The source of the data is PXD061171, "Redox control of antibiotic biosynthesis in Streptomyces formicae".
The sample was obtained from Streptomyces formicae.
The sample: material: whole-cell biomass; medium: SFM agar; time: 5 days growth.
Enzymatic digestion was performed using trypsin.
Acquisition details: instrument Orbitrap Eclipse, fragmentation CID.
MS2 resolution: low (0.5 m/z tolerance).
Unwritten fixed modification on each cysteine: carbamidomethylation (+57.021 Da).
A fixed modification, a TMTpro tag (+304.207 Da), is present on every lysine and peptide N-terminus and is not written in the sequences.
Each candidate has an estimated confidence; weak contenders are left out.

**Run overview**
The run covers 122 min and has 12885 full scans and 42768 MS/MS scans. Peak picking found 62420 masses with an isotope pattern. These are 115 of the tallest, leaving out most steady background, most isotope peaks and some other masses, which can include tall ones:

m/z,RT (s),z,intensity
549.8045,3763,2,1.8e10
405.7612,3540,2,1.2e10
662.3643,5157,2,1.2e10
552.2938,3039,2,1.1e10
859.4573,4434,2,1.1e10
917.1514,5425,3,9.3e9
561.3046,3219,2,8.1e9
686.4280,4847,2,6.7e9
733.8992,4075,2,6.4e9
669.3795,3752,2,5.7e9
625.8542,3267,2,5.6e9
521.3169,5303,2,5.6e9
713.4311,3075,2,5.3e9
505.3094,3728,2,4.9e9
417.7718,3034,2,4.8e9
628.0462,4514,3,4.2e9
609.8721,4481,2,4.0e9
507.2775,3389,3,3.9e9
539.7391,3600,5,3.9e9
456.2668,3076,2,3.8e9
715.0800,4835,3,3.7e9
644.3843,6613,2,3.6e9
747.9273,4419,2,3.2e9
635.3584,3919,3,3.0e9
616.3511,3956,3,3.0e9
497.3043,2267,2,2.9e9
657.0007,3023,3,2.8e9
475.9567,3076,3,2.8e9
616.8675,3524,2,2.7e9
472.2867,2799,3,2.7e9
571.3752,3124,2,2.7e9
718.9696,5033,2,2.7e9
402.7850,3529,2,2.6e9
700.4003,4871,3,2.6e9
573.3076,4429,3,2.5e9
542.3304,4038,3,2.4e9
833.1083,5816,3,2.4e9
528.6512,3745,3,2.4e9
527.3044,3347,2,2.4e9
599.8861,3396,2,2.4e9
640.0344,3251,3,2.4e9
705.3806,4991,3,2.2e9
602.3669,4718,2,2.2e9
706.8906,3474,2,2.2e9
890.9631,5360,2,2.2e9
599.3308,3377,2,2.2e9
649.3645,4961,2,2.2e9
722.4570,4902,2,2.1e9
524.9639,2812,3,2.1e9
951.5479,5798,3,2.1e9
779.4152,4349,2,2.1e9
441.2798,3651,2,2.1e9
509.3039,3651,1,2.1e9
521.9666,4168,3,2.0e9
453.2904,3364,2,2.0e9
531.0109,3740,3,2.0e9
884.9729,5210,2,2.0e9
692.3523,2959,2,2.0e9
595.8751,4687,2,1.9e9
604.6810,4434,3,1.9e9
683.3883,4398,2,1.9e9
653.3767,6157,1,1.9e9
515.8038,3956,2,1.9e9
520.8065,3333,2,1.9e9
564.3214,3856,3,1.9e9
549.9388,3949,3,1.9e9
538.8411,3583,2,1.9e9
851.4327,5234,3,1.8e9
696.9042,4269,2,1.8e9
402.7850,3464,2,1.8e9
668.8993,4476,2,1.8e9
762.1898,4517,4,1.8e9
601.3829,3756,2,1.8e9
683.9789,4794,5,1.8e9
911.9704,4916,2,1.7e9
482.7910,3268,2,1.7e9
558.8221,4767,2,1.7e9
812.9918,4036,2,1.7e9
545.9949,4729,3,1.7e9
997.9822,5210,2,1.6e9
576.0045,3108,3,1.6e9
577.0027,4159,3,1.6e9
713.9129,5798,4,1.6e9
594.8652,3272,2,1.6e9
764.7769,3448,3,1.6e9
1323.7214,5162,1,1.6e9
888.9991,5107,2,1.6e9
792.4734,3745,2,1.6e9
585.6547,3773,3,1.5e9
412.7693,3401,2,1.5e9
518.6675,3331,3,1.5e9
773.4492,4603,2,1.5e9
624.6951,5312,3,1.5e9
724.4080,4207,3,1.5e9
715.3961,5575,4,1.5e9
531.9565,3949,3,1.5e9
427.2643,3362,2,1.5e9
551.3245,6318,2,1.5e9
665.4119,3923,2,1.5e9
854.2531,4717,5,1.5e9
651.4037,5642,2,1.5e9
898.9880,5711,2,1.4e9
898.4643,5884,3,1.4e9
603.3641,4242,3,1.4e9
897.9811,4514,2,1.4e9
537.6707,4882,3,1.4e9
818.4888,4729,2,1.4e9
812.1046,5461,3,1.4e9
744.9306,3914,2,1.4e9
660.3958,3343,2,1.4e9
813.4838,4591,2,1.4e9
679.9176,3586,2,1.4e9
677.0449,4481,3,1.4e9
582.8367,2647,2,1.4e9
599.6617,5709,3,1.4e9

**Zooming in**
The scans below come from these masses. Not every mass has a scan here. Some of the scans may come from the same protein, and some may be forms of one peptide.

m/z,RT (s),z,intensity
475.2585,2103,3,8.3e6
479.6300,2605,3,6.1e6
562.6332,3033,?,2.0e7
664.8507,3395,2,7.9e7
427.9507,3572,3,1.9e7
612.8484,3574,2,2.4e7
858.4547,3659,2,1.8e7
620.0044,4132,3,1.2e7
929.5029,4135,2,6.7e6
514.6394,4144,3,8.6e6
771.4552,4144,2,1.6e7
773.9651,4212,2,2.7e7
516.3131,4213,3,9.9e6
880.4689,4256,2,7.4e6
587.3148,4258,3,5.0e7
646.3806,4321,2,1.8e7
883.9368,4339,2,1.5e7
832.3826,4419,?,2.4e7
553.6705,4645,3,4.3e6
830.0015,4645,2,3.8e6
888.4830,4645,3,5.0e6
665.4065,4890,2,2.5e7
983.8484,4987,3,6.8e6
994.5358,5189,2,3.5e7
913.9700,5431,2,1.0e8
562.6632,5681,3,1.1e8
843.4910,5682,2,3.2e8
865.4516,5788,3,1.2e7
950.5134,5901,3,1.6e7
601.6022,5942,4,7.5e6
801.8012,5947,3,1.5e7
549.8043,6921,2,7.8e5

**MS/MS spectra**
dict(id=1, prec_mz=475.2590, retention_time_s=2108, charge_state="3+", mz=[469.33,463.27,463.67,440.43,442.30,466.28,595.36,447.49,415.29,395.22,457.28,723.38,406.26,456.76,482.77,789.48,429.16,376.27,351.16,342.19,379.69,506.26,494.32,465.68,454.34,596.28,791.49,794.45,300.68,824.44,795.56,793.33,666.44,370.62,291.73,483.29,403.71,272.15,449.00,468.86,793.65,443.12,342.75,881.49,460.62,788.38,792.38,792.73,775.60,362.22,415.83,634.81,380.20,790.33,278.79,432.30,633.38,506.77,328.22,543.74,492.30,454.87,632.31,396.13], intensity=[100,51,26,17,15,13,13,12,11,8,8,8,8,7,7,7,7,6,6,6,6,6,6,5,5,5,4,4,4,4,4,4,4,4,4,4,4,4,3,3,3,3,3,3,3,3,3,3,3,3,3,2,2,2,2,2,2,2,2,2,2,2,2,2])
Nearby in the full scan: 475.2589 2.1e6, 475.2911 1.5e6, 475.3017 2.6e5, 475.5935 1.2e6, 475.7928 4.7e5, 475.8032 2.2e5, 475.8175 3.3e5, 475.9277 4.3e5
What each peak is: y7(2+) = 362.22, b5(2+) = 379.69, y3 = 395.22, y3 13C = 396.13, b6(2+) = 415.29, b1 = 442.30, b1 13C = 443.12, precursor-H2O(3+) = 469.33, y4 = 494.32, y5 = 595.36, y5 13C = 596.28, y6 = 666.44, y7 = 723.38, y8 = 824.44, y9 = 881.49
Candidate peptides:
#1 HTGTGATVGYR (99%)
Protein: Beta-lactamase (KY5_5681c, A0A291QG68)

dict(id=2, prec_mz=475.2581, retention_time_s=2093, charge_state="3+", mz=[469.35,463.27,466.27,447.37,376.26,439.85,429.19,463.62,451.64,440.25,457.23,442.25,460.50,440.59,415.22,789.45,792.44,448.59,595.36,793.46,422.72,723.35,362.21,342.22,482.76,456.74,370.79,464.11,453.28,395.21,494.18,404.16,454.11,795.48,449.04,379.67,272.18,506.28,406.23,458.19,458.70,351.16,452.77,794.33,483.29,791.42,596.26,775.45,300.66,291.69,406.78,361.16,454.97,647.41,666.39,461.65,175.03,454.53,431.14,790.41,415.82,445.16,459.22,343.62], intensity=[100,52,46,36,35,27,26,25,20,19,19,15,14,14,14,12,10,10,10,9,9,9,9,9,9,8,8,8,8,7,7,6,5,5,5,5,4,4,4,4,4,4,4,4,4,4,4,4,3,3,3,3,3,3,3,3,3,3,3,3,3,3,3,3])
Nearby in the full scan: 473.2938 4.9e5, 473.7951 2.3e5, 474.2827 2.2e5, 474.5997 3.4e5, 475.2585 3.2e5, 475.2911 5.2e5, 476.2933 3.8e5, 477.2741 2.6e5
The same precursor as scan 1 and at about the same time. Recurring here: scan 1's b5(2+), b6(2+), y3, y4, y5, y6, y7 and y7(2+).
What each peak is: y1 = 175.03, y7(2+) = 362.21, b5-H2O(2+) = 370.79, b5(2+) = 379.67, y3 = 395.21, b6(2+) = 415.22, b1 = 442.25, b7-H2O(2+) = 456.74, precursor-H2O(3+) = 469.35, y10-H2O(2+) = 482.76, y4 = 494.18, y5 = 595.36, y5 13C = 596.26, y6 = 666.39, y7 = 723.35
Candidate peptides:
#1 HTGTGATVGYR (99%)
Protein: Beta-lactamase (KY5_5681c, A0A291QG68)

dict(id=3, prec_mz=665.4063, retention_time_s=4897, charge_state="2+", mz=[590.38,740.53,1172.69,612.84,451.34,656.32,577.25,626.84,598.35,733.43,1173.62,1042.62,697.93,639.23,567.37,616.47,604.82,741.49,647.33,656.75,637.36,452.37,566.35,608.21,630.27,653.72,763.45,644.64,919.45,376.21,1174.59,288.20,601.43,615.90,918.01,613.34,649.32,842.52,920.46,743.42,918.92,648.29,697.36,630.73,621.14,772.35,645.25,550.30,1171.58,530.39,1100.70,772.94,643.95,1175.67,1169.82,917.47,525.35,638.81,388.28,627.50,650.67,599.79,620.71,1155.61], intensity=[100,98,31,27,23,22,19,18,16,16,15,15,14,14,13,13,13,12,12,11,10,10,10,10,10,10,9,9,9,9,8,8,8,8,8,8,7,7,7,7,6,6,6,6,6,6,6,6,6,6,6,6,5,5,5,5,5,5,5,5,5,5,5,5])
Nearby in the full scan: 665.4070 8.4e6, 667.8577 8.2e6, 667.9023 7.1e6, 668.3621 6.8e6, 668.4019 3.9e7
What each peak is: y2 = 288.20, b1 = 376.21, y4 = 530.39, b3 = 590.38, precursor-H2O(2+) = 656.32, y6 = 740.53, y6 13C = 741.49, b7 = 1042.62, b8 = 1155.61
Candidate peptides:
#1 AVDPLIELR (95%)
Protein: ABC-type polar-amino-acid transporter (KY5_6689, A0A291QJK2)

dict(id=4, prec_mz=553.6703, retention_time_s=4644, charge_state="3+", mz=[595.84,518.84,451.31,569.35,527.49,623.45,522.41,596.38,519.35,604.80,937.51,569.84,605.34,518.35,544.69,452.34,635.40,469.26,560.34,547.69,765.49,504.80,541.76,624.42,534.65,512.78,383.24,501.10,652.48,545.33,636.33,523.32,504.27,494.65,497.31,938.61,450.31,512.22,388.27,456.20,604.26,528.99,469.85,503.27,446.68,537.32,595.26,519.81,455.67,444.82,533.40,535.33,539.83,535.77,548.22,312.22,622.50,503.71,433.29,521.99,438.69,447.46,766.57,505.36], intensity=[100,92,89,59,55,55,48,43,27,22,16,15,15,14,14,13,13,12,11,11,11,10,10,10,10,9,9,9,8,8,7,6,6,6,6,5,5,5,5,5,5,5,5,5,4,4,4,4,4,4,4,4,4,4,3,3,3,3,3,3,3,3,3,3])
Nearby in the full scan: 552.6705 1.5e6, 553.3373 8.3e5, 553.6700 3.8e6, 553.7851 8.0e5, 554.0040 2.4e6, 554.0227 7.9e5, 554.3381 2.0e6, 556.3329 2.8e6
What each peak is: y3(2+) = 312.22, b4(2+) = 383.24, y1-H2O = 433.29, y1 = 451.31, y1 13C = 452.34, b6(2+) = 469.26, y7(2+) = 504.80, b7(2+) = 518.84, y2 = 522.41, y2 13C = 523.32, y8(2+) = 539.83, precursor-H2O(3+) = 547.69, b8-H2O(2+) = 560.34, b8(2+) = 569.35, b9-H2O(2+) = 595.84, b9(2+) = 604.80, y3 = 623.45, b3 = 652.48, b4 = 765.49, b4 13C = 766.57, b6 = 937.51, b6 13C = 938.61
Candidate peptides:
#1 IYAIGDVTAK (99%)
Protein: Dihydrolipoyl dehydrogenase (KY5_0322, A0A291Q0T0)

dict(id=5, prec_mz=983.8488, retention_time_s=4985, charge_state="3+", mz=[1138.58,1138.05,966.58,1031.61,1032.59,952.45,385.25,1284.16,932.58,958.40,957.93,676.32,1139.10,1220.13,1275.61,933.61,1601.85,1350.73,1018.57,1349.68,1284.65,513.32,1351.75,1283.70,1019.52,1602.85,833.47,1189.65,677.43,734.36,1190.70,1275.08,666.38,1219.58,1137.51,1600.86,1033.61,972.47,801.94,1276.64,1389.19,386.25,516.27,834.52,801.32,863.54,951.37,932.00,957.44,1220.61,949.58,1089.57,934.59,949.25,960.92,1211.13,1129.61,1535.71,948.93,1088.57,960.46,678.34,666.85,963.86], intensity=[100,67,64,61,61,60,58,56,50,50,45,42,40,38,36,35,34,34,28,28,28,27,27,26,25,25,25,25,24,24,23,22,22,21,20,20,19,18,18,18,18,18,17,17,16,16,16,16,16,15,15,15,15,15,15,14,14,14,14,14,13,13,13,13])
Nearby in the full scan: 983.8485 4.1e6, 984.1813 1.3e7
What each peak is: y3 = 385.25, y3 13C = 386.25, y4 = 513.32, b3-H2O or b8(2+) = 516.27, y5 = 676.32, y5 13C = 677.43, b5 = 734.36, y14(2+) = 801.32, b6 = 833.47, b6 13C = 834.52, b7 = 932.58, b7 13C = 933.61, y17(2+) = 960.46, b17(2+) = 966.58, y8 = 1018.57, b8 = 1031.61, b20(2+) = 1138.05, b10 = 1189.65, b10 13C = 1190.70, b21(2+) = 1219.58, y11 = 1275.61, y11 13C = 1276.64, b11 = 1349.68, y14 = 1600.86
Candidate peptides:
#1 TAGAEVVVGTCPDLGTVENVYQPLR (99%)
Protein: SGNH hydrolase family (KY5_3276, A0A291QA27)

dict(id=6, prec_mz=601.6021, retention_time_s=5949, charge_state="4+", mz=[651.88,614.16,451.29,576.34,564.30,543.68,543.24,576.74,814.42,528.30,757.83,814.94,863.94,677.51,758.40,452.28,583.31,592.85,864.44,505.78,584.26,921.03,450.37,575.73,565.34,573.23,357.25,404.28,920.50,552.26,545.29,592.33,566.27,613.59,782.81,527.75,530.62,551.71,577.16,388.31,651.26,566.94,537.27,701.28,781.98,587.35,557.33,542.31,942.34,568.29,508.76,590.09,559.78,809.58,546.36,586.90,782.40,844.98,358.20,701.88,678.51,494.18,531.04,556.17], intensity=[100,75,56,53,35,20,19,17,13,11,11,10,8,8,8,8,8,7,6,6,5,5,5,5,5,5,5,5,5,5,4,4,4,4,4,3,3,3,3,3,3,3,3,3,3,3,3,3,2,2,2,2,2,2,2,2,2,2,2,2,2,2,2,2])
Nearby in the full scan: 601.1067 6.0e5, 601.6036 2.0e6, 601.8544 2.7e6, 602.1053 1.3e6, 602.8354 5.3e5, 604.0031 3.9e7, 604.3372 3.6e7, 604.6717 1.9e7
What each peak is: y1 = 451.29, y1 13C = 452.28, y2 = 564.30, y2 13C = 565.34, y3 = 677.51, y3 13C = 678.51, b13(2+) = 757.83, b14(2+) = 814.42, b15(2+) = 863.94
Candidate peptides:
#1 HSGEFGGAAPDALLVLLK (99%)
Protein: N-acyl-L-amino acid amidohydrolase (KY5_1941c, A0A291Q5G9)

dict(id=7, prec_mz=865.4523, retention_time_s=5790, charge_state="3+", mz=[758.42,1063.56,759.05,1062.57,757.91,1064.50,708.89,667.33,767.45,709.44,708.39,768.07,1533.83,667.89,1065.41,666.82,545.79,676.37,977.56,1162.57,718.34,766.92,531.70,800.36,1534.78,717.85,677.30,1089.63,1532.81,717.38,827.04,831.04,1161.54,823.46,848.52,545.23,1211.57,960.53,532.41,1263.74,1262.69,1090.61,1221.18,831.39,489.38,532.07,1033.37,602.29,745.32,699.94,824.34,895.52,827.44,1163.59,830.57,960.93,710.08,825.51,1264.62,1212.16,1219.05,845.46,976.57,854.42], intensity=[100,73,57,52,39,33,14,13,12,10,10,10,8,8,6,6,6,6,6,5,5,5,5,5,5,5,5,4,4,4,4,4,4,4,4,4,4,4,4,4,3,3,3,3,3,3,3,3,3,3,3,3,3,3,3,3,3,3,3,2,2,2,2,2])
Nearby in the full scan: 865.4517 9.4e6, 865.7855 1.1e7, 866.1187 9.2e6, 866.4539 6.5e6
What each peak is: b2 = 489.38, b10(2+) = 667.33, y5 = 676.37, b11-H2O(2+) = 708.39, b11(2+) = 717.38, b12-H2O(2+) = 757.91, b12(2+) = 766.92, y6 = 823.46, y15(2+) = 845.46, b7 = 976.57, y9 = 1062.57, b8 = 1089.63, b8 13C = 1090.61, y10 = 1161.54, y11 = 1262.69, b12 = 1532.81
Candidate peptides:
#1 IAEDTAALNETVPAAFWTDVR (90%)
Protein: D-threo-aldose 1-dehydrogenase (KY5_0078, A0A291Q0S1)

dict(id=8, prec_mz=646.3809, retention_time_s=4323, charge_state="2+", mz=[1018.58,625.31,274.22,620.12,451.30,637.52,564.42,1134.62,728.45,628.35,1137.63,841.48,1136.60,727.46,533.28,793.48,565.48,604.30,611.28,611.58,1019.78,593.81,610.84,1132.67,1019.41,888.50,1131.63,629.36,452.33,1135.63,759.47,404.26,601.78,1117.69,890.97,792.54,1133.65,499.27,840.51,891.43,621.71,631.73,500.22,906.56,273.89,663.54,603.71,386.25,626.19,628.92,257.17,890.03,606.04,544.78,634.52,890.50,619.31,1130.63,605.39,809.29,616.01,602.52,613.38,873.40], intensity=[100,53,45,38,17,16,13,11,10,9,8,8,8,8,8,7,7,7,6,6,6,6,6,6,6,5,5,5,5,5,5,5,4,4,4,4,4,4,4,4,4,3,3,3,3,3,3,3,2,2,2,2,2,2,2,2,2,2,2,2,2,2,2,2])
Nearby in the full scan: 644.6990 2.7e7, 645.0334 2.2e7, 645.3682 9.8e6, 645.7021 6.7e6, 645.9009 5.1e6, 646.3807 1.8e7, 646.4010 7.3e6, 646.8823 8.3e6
What each peak is: y2-NH3 = 257.17, y2 = 274.22, b1 = 404.26, b2 = 533.28, b3-H2O or y6-H2O = 628.35, precursor-H2O(2+) = 637.52, y7 = 759.47, y8 = 888.50, b7 = 1018.58, b7 13C = 1019.41, b8 = 1117.69
Candidate peptides:
#1 VELGSLDVR (90%)
Protein: Methionine ABC transporter ATP-binding protein (KY5_3898, A0A291QBN6)

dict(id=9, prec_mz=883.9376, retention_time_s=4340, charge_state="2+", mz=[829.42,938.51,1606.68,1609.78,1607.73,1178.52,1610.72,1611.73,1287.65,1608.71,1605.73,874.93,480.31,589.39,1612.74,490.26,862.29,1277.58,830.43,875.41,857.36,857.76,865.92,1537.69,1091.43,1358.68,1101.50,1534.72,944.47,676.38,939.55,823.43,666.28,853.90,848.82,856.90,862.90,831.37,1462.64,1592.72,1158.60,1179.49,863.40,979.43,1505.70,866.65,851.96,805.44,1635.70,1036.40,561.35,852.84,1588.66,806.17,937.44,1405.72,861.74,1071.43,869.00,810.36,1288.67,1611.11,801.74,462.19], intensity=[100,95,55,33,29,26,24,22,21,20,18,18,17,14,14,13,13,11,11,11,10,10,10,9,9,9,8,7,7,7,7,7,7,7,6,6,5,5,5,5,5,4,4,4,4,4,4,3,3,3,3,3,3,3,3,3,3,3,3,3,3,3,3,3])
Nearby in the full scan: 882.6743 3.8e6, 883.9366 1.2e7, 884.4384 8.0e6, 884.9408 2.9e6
What each peak is: y4 = 480.31, b2 = 490.26, a3 = 561.35, b3 = 589.39, y6 = 666.28, b4 = 676.38, b5-H2O = 805.44, b5 = 823.43, y7 = 829.42, y7 13C = 830.43, precursor-H2O(2+) = 874.93, b6 = 938.51, b6 13C = 939.55, y8 = 944.47, y9 = 1091.43, b7 = 1101.50, b8 = 1158.60, y10 = 1178.52, y10 13C = 1179.49, y11 = 1277.58, b9 = 1287.65, b9 13C = 1288.67, b10 = 1358.68, y12 = 1405.72, b11 = 1505.70, b12 = 1592.72
Candidate peptides:
#1 GQVSFDYGEAFSR (99%)
Protein: Dihydrolipoyl dehydrogenase (KY5_0322, A0A291Q0T0)

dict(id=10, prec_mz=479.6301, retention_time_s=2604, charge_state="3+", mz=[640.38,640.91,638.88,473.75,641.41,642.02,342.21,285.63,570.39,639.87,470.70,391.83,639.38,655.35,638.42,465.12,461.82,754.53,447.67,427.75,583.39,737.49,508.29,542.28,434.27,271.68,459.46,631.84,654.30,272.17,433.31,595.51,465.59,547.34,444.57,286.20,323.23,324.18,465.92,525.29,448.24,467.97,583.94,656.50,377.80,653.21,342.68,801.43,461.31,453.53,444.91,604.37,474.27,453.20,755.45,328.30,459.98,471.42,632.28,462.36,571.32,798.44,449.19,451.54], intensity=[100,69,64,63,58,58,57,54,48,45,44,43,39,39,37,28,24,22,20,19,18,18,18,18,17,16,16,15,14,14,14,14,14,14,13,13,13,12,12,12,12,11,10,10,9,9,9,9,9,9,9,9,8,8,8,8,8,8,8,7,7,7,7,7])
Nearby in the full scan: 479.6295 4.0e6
What each peak is: y2 = 272.17, b3(2+) = 285.63, y5(2+) = 328.30, b4(2+) = 342.21, y6(2+) = 377.80, b5(2+) = 391.83, b2 = 433.31, y7(2+) = 434.27, b6(2+) = 448.24, precursor-H2O(3+) = 473.75, y4-NH3 = 525.29, y4 = 542.28, b3 = 570.39, b3 13C = 571.32, b8(2+) = 583.39, b9(2+) = 631.84, y5 = 655.35, y5 13C = 656.50, y6 = 754.53, y6 13C = 755.45
Candidate peptides:
#1 AGHIVLNRPR (99%)
Protein: 3-hydroxyisobutyryl-CoA hydrolase (KY5_0408, A0A291Q1R3)

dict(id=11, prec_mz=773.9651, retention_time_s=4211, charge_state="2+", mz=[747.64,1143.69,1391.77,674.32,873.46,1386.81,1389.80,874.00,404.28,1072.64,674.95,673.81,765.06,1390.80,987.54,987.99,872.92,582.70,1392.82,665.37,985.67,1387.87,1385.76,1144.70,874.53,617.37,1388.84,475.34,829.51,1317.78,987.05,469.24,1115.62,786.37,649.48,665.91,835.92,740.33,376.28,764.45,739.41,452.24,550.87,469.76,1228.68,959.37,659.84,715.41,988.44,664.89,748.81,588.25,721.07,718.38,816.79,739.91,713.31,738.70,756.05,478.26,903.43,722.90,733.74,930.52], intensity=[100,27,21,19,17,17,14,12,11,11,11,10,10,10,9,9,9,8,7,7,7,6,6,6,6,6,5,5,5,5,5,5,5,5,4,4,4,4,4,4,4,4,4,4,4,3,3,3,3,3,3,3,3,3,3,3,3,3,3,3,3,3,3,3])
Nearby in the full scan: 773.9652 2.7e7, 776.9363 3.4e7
What each peak is: a1 = 376.28, b1 = 404.28, b2 = 475.34, b5 = 718.38, a6 = 747.64, precursor-H2O(2+) = 765.06, y9 = 829.51, b8 = 903.43, y11 = 985.67, y12 = 1072.64, b10 = 1115.62, y13 = 1143.69, y13 13C = 1144.70, b11 = 1228.68
Candidate peptides:
#1 VASGVGAGLVISGR (90%)
Protein: N-acetylmannosamine kinase (KY5_6182, A0A291QHB2)

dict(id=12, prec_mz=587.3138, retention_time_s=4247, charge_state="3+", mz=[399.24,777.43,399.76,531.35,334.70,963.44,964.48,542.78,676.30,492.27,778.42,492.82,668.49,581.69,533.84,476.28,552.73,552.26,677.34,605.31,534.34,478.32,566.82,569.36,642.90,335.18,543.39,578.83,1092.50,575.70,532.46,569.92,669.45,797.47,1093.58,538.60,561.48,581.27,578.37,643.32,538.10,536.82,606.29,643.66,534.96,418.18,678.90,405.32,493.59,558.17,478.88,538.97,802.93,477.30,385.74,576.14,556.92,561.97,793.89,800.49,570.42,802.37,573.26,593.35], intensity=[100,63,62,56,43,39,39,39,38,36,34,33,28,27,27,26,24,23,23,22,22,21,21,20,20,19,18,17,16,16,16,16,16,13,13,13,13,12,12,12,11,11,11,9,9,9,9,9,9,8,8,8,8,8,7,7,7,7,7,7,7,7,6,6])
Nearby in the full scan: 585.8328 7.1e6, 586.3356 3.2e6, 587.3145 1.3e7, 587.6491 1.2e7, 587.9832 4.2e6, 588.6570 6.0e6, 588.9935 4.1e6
What each peak is: b3(2+) = 334.70, b4(2+) = 399.24, y3 = 405.32, y4 = 476.28, y4 13C = 477.30, b5(2+) = 492.27, b2 = 531.35, b2 13C = 532.46, b6-H2O(2+) = 533.84, b6(2+) = 542.78, b7-H2O(2+) = 569.36, b7(2+) = 578.37, y5 = 605.31, y5 13C = 606.29, b8(2+) = 642.90, b3 = 668.49, b3 13C = 669.45, y6 = 676.30, y7 = 777.43, y7 13C = 778.42, b11(2+) = 793.89, b4 = 797.47, y8 = 963.44, y9 = 1092.50, y9 13C = 1093.58
Candidate peptides:
#1 ILHEWTAEATER (99%)
Protein: D-threo-aldose 1-dehydrogenase (KY5_0078, A0A291Q0S1)

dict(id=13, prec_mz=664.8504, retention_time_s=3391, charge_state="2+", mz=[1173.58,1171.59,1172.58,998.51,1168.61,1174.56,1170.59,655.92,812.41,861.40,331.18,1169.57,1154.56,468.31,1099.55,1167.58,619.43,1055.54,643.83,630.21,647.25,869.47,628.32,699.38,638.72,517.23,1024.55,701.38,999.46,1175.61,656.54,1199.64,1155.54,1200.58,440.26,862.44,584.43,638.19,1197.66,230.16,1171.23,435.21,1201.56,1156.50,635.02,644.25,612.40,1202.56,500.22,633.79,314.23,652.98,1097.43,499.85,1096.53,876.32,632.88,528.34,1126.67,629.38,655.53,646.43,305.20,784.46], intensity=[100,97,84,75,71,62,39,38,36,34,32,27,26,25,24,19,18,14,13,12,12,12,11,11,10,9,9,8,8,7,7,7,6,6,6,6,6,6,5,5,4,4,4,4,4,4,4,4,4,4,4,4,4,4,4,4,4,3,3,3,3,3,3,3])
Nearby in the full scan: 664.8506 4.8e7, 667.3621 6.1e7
What each peak is: y3-NH3 = 314.23, y3 = 331.18, a1 = 440.26, b1 = 468.31, y5-NH3 = 500.22, y5 = 517.23, y6-H2O = 612.40, b2 = 628.32, b2 13C = 629.38, y6 = 630.21, precursor-H2O(2+) = 655.92, b3 = 699.38, y7 = 701.38, a4 = 784.46, b4 = 812.41, y8 = 861.40, y8 13C = 862.44, b5 = 869.47, b6 = 998.51, b6 13C = 999.46, b7 = 1055.54, a8 = 1126.67, b8 = 1154.56, b8 13C = 1155.54
Candidate peptides:
#1 YCALGEGVR (99%)
Protein: Chloramphenicol acetyltransferase (KY5_3650c, A0A291QAT4)

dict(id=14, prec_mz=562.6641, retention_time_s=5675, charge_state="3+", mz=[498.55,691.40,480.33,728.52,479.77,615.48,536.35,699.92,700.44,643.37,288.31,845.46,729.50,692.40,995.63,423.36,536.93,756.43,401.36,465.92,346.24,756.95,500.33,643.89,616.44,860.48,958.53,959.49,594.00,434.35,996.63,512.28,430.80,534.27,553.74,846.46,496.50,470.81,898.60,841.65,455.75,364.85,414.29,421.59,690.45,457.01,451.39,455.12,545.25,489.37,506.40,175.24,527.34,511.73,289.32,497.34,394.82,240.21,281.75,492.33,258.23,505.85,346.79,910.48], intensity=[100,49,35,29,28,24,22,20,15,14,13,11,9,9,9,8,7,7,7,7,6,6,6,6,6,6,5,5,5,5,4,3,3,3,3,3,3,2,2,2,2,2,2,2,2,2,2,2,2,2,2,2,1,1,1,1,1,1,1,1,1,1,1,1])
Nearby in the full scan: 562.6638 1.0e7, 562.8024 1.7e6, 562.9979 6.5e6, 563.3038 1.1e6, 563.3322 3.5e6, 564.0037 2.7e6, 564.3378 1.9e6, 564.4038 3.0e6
What each peak is: y2 = 288.31, y6(2+) = 364.85, y3 = 401.36, y7(2+) = 421.59, b5(2+) = 423.36, b1 = 434.35, b6-H2O(2+) = 470.81, b6(2+) = 479.77, y9(2+) = 498.55, y4 = 500.33, a2 = 534.27, b7(2+) = 536.35, b8(2+) = 594.00, y5 = 615.48, y5 13C = 616.44, b9(2+) = 643.37, b3 = 691.40, b3 13C = 692.40, b10(2+) = 699.92, y6 = 728.52, y6 13C = 729.50, b11(2+) = 756.43, y7 = 841.65, b5 = 845.46, b5 13C = 846.46, y8 = 898.60, b6 = 958.53, y9 = 995.63, y9 13C = 996.63
Candidate peptides:
#1 EQEPGLLDVLIR (99%)
Protein: Beta-lactamase (KY5_5681c, A0A291QG68)

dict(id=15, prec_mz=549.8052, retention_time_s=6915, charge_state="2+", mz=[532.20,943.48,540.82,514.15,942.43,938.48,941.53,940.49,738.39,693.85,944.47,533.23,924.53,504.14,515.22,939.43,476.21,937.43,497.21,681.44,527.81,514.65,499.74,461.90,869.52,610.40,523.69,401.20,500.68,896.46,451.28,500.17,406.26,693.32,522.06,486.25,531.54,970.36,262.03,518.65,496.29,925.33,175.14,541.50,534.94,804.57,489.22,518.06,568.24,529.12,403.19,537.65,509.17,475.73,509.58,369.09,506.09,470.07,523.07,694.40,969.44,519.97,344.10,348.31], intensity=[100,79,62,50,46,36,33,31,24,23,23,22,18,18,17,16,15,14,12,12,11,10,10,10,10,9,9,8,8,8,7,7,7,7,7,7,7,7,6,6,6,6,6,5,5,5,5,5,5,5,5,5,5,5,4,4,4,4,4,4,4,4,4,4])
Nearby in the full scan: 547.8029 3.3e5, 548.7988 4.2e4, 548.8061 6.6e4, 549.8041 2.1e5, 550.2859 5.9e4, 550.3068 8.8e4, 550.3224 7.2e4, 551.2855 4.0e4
What each peak is: none made
Candidate peptides: not identified

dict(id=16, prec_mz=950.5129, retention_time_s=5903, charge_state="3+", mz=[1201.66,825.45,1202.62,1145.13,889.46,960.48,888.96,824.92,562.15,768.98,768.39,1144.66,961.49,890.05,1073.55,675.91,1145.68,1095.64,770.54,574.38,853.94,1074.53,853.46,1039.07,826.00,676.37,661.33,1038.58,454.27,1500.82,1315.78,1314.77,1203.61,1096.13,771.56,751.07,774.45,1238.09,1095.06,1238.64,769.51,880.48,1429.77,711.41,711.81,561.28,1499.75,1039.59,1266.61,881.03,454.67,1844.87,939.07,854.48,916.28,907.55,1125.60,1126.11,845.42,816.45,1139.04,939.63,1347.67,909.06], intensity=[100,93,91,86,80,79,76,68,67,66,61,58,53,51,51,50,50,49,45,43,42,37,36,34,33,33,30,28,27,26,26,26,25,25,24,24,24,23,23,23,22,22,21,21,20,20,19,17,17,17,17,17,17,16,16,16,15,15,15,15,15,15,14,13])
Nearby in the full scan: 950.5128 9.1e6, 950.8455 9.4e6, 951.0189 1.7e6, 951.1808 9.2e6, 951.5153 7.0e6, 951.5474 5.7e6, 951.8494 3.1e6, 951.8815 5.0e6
What each peak is: b6(2+) = 454.27, b8(2+) = 561.28, y5 = 562.15, b3 = 574.38, y6 = 661.33, b10(2+) = 675.91, b11(2+) = 711.41, b12(2+) = 768.39, b5 = 770.54, b5 13C = 771.56, y7 = 774.45, b13(2+) = 825.45, b14(2+) = 853.94, b15(2+) = 889.46, b6 = 907.55, y9 = 960.48, y9 13C = 961.49, b18(2+) = 1038.58, y10 = 1073.55, y10 13C = 1074.53, b19(2+) = 1095.06, y22(2+) = 1139.04, b20(2+) = 1145.13, y12 = 1201.66, y12 13C = 1202.62, b21(2+) = 1238.09, b22(2+) = 1266.61, y13 = 1314.77, y13 13C = 1315.78, y15 = 1499.75
Candidate peptides:
#1 LGVPVHVDNDANLGALGELVWGSGR (99%)
Protein: N-acetylmannosamine kinase (KY5_6182, A0A291QHB2)

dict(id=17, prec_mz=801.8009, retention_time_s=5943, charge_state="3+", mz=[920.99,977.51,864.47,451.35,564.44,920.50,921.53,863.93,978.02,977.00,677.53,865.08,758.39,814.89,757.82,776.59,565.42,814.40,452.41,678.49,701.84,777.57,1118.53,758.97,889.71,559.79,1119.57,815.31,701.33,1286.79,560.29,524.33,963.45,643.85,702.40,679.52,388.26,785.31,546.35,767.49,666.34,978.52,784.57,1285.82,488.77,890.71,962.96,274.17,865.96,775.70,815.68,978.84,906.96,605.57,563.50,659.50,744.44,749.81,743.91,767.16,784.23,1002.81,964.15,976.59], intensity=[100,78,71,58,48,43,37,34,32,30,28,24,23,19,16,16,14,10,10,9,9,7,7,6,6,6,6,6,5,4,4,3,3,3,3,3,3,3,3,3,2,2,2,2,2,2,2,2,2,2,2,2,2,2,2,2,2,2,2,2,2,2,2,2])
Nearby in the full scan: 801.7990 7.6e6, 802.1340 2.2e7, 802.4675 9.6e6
The same neutral mass as scan 6, at another charge and at about the same time. Recurring here: that scan's b13(2+), b14(2+), b15(2+), y1, y2 and y3.
What each peak is: y1 = 451.35, y1 13C = 452.41, b7(2+) = 488.77, b8(2+) = 524.33, y2-H2O = 546.35, b9(2+) = 559.79, y2 = 564.44, y2 13C = 565.42, y3 = 677.53, y3 13C = 678.49, b12(2+) = 701.33, b13(2+) = 757.82, y4 = 776.59, y4 13C = 777.57, b14(2+) = 814.89, b15(2+) = 863.93, y5 = 889.71, y5 13C = 890.71, b16(2+) = 920.99, b17(2+) = 977.51, b9 = 1118.53, b9 13C = 1119.57, y9 = 1285.82
Candidate peptides:
#1 HSGEFGGAAPDALLVLLK (99%)
Protein: N-acyl-L-amino acid amidohydrolase (KY5_1941c, A0A291Q5G9)

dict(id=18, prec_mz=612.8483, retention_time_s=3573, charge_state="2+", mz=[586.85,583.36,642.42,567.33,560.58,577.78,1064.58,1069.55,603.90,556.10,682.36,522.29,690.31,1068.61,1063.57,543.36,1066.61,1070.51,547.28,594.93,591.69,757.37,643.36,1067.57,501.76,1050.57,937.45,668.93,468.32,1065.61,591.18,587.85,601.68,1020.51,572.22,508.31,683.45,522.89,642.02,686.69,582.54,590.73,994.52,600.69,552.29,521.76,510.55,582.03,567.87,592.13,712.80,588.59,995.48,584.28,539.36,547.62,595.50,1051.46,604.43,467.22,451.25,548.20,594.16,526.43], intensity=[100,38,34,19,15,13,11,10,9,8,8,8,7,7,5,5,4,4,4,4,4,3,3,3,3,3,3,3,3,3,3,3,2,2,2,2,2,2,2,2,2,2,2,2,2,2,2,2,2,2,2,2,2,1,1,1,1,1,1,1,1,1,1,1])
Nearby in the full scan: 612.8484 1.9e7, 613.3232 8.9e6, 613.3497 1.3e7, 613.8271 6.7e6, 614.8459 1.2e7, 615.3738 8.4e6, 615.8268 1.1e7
What each peak is: b1 = 468.32, y5 = 543.36, b2 = 583.36, b2 13C = 584.28, precursor-H2O(2+) = 603.90, y6 = 642.42, y6 13C = 643.36, b3 = 682.36, b3 13C = 683.45, y7 = 757.37, b6 = 937.45, b7 = 1050.57, b7 13C = 1051.46
Candidate peptides:
#1 YDVPGTLR (99%)
Protein: Integrin-like protein (KY5_4226c, A0A291QCP1)

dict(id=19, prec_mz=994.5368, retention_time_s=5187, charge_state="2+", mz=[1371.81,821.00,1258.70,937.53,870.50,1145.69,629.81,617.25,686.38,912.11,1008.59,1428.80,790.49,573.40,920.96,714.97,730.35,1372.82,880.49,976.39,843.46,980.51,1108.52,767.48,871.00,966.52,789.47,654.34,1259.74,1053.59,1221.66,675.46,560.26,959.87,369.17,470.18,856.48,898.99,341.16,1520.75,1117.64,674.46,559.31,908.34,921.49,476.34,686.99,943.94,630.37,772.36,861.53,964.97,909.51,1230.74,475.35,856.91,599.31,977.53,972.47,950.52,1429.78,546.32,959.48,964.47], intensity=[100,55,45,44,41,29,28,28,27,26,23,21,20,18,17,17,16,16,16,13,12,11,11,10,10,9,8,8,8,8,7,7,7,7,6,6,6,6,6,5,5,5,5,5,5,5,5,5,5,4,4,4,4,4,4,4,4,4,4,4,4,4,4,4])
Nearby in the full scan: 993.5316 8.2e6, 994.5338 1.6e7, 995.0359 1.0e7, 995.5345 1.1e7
What each peak is: y5 = 560.26, b8(2+) = 573.40, y6-H2O = 599.31, y6 = 617.25, b9(2+) = 629.81, b3 = 654.34, b10(2+) = 686.38, b11(2+) = 714.97, y7 = 730.35, b4 = 767.48, b13(2+) = 821.00, y8 = 843.46, b14(2+) = 870.50, b5 = 880.49, b15-H2O(2+) = 912.11, b15(2+) = 920.96, b6 = 937.53, y9 = 980.51, b7 = 1008.59, y11 = 1108.52, a8 = 1117.64, b8 = 1145.69, y12 = 1221.66, a9 = 1230.74, b9 = 1258.70, b9 13C = 1259.74, b10 = 1371.81, b10 13C = 1372.82, b11 = 1428.80, b11 13C = 1429.78, y15 = 1520.75
Candidate peptides:
#1 YGEIIGAHLIGPDVTE (99%)
Protein: Dihydrolipoyl dehydrogenase (KY5_0322, A0A291Q0T0)

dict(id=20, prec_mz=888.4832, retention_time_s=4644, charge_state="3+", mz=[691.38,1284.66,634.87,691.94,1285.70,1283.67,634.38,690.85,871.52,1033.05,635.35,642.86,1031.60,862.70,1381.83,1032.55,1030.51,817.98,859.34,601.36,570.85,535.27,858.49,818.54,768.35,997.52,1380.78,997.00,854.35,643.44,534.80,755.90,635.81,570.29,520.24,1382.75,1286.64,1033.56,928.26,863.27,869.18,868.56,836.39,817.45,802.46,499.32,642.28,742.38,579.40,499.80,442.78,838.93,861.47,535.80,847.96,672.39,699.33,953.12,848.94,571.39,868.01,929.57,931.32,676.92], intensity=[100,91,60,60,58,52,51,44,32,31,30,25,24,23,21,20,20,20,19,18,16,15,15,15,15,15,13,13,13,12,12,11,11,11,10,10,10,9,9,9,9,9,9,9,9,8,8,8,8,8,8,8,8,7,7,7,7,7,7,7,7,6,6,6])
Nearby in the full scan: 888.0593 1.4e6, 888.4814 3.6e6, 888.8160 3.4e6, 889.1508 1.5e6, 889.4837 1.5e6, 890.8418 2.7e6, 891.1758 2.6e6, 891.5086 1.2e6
What each peak is: b5(2+) = 442.78, b6(2+) = 499.32, b7(2+) = 534.80, b8(2+) = 570.29, y5 = 601.36, b9(2+) = 634.38, y13(2+) = 642.28, y6 = 672.39, b10(2+) = 691.38, y14(2+) = 699.33, b12(2+) = 768.35, b13(2+) = 817.45, y8 = 858.49, b14(2+) = 868.01, y9 = 929.57, b17(2+) = 997.00, b6 = 997.52, y10 = 1030.51, y13 = 1283.67, b10 = 1380.78
Candidate peptides:
#1 ELHAELAAQLPGVTAGEAPDLTR (99%)
Protein: Superfamily I DNA and RNA helicase (KY5_5575, A0A291QGL5)

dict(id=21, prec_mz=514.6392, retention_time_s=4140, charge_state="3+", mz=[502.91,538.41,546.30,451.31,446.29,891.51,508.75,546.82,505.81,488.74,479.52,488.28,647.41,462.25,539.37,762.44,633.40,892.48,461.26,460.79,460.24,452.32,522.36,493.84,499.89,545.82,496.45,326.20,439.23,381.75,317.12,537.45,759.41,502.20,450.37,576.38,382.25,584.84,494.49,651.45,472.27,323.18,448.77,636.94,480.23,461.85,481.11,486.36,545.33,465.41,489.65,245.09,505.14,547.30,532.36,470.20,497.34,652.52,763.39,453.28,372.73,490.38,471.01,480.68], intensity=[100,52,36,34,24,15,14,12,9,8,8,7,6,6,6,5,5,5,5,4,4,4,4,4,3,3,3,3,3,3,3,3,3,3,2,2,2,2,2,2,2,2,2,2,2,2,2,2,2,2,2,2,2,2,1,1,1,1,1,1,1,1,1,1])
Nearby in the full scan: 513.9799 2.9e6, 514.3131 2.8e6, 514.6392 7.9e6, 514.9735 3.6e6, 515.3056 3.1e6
What each peak is: y3(2+) = 326.20, b6(2+) = 446.29, y1 = 451.31, y1 13C = 452.32, b7(2+) = 502.91, precursor-H2O(3+) = 508.75, y2 = 538.41, y2 13C = 539.37, b8(2+) = 546.30, b3 = 576.38, y3-H2O = 633.40, b4 = 647.41, y3 = 651.45, b5 = 762.44, b5 13C = 763.39, b6 = 891.51, b6 13C = 892.48
Candidate peptides:
#1 ASLADELSK (99%)
Protein: Putative aminoglycoside acetyltransferase (KY5_1848, A0A291Q5T8)

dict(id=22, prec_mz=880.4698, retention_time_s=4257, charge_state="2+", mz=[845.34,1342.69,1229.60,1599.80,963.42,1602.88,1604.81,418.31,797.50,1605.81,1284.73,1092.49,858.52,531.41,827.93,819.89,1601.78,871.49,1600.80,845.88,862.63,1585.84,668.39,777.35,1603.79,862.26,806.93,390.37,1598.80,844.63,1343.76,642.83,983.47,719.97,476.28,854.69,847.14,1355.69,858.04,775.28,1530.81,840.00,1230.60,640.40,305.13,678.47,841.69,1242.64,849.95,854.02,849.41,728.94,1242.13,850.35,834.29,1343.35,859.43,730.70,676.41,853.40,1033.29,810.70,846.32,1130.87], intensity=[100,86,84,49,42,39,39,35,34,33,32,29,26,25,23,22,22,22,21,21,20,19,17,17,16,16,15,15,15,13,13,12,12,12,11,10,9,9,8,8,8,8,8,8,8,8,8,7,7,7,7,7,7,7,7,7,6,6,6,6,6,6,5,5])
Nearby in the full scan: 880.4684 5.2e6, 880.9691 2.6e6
The same neutral mass as scan 12, in a different charge state and at about the same time. Recurring here: that scan's b3, b4, b8(2+), y4, y6, y7, y8 and y9.
What each peak is: a1 = 390.37, b1 = 418.31, y4 = 476.28, b2 = 531.41, a3 = 640.40, b8(2+) = 642.83, b3 = 668.39, y6 = 676.41, b9(2+) = 678.47, b10(2+) = 728.94, y7 = 777.35, b4 = 797.50, precursor-H2O(2+) = 871.49, y8 = 963.42, b5 = 983.47, y9 = 1092.49, y10 = 1229.60, y10 13C = 1230.60, b8 = 1284.73, y11 = 1342.69, b9 = 1355.69, b11 = 1585.84
Candidate peptides:
#1 ILHEWTAEATER (99%)
Protein: D-threo-aldose 1-dehydrogenase (KY5_0078, A0A291Q0S1)

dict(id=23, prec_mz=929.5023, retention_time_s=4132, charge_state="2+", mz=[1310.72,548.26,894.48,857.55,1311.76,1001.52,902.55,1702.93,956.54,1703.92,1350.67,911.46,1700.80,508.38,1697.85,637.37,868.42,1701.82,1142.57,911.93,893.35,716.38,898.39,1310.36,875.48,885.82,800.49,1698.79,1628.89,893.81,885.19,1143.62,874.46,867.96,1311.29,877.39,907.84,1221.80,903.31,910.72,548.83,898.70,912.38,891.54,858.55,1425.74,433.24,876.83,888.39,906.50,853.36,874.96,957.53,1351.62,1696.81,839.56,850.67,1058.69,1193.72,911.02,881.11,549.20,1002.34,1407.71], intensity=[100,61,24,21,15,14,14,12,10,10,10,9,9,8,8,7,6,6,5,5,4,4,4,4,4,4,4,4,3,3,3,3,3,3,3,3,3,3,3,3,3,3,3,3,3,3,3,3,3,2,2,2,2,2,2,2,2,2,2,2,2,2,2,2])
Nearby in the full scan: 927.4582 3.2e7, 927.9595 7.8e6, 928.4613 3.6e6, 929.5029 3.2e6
What each peak is: b2 = 433.24, y2 = 508.38, b3 = 548.26, y3 = 637.37, b5 = 716.38, y4 = 800.49, y5 = 857.55, y5 13C = 858.55, a6 = 874.46, b6 = 902.55, y6 = 956.54, y6 13C = 957.53, b7 = 1001.52, b7 13C = 1002.34, b8 = 1058.69, y7 = 1142.57, y7 13C = 1143.62, a9 = 1193.72, y9 = 1310.72, b10 = 1350.67, b10 13C = 1351.62, y10 = 1425.74
Candidate peptides:
#1 GADPAWVGYEGK (99%)
Protein: Inversin protein alternative isoform, putative (KY5_3908, A0A291QBP5)

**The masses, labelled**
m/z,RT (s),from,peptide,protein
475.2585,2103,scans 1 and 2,HTGTGATVGYR,Beta-lactamase (A0A291QG68)
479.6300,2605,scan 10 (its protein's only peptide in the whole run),AGHIVLNRPR,3-hydroxyisobutyryl-CoA hydrolase (A0A291Q1R3) (rests on one peptide)
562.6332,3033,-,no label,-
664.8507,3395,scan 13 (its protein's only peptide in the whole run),YCALGEGVR,Chloramphenicol acetyltransferase (A0A291QAT4) (rests on one peptide)
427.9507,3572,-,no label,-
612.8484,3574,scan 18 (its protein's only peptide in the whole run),YDVPGTLR,Integrin-like protein (A0A291QCP1) (rests on one peptide)
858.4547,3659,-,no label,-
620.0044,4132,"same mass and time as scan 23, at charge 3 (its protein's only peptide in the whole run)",GADPAWVGYEGK,"Inversin protein alternative isoform, putative (A0A291QBP5) (rests on one peptide)"
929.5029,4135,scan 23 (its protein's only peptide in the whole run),GADPAWVGYEGK,"Inversin protein alternative isoform, putative (A0A291QBP5) (rests on one peptide)"
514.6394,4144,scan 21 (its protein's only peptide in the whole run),ASLADELSK,Putative aminoglycoside acetyltransferase (A0A291Q5T8) (rests on one peptide)
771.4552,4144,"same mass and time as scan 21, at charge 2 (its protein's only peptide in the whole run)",ASLADELSK,Putative aminoglycoside acetyltransferase (A0A291Q5T8) (rests on one peptide)
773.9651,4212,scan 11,VASGVGAGLVISGR,N-acetylmannosamine kinase (A0A291QHB2)
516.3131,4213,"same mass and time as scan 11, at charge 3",VASGVGAGLVISGR,N-acetylmannosamine kinase (A0A291QHB2)
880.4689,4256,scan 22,ILHEWTAEATER,D-threo-aldose 1-dehydrogenase (A0A291Q0S1)
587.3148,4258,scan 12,ILHEWTAEATER,D-threo-aldose 1-dehydrogenase (A0A291Q0S1)
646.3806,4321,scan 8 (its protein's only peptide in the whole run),VELGSLDVR,Methionine ABC transporter ATP-binding protein (A0A291QBN6) (rests on one peptide)
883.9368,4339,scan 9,GQVSFDYGEAFSR,Dihydrolipoyl dehydrogenase (A0A291Q0T0)
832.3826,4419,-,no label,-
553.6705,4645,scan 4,IYAIGDVTAK,Dihydrolipoyl dehydrogenase (A0A291Q0T0)
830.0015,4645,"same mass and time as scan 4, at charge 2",IYAIGDVTAK,Dihydrolipoyl dehydrogenase (A0A291Q0T0)
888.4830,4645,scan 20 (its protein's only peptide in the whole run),ELHAELAAQLPGVTAGEAPDLTR,Superfamily I DNA and RNA helicase (A0A291QGL5) (rests on one peptide)
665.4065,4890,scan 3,AVDPLIELR,ABC-type polar-amino-acid transporter (A0A291QJK2)
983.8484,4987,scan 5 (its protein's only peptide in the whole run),TAGAEVVVGTCPDLGTVENVYQPLR,SGNH hydrolase family (A0A291QA27) (rests on one peptide)
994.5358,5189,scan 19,YGEIIGAHLIGPDVTE,Dihydrolipoyl dehydrogenase (A0A291Q0T0)
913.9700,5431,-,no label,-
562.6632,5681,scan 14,EQEPGLLDVLIR,Beta-lactamase (A0A291QG68)
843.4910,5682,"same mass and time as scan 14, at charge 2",EQEPGLLDVLIR,Beta-lactamase (A0A291QG68)
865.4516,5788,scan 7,IAEDTAALNETVPAAFWTDVR,D-threo-aldose 1-dehydrogenase (A0A291Q0S1)
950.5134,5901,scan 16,LGVPVHVDNDANLGALGELVWGSGR,N-acetylmannosamine kinase (A0A291QHB2)
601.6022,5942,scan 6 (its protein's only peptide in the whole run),HSGEFGGAAPDALLVLLK,N-acyl-L-amino acid amidohydrolase (A0A291Q5G9) (rests on one peptide)
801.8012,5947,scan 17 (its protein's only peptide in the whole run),HSGEFGGAAPDALLVLLK,N-acyl-L-amino acid amidohydrolase (A0A291Q5G9) (rests on one peptide)
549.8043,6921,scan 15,no label,-

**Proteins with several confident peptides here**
- Scans 1, 2 and 14: 2 peptides of Beta-lactamase (KY5_5681c, A0A291QG68). These scans cover residues 63-73 and 98-109 of its 302 residues.
- Scans 4, 9 and 19: 3 peptides of Dihydrolipoyl dehydrogenase (KY5_0322, A0A291Q0T0). These scans cover residues 76-88, 308-317 and 406-421 of its 467 residues.
- Scans 7, 12 and 22: 2 peptides of D-threo-aldose 1-dehydrogenase (KY5_0078, A0A291Q0S1). These scans cover residues 108-119 and 301-321 of its 336 residues.
- Scans 11 and 16: 2 peptides of N-acetylmannosamine kinase (KY5_6182, A0A291QHB2). These scans cover residues 181-205 and 215-228 of its 399 residues.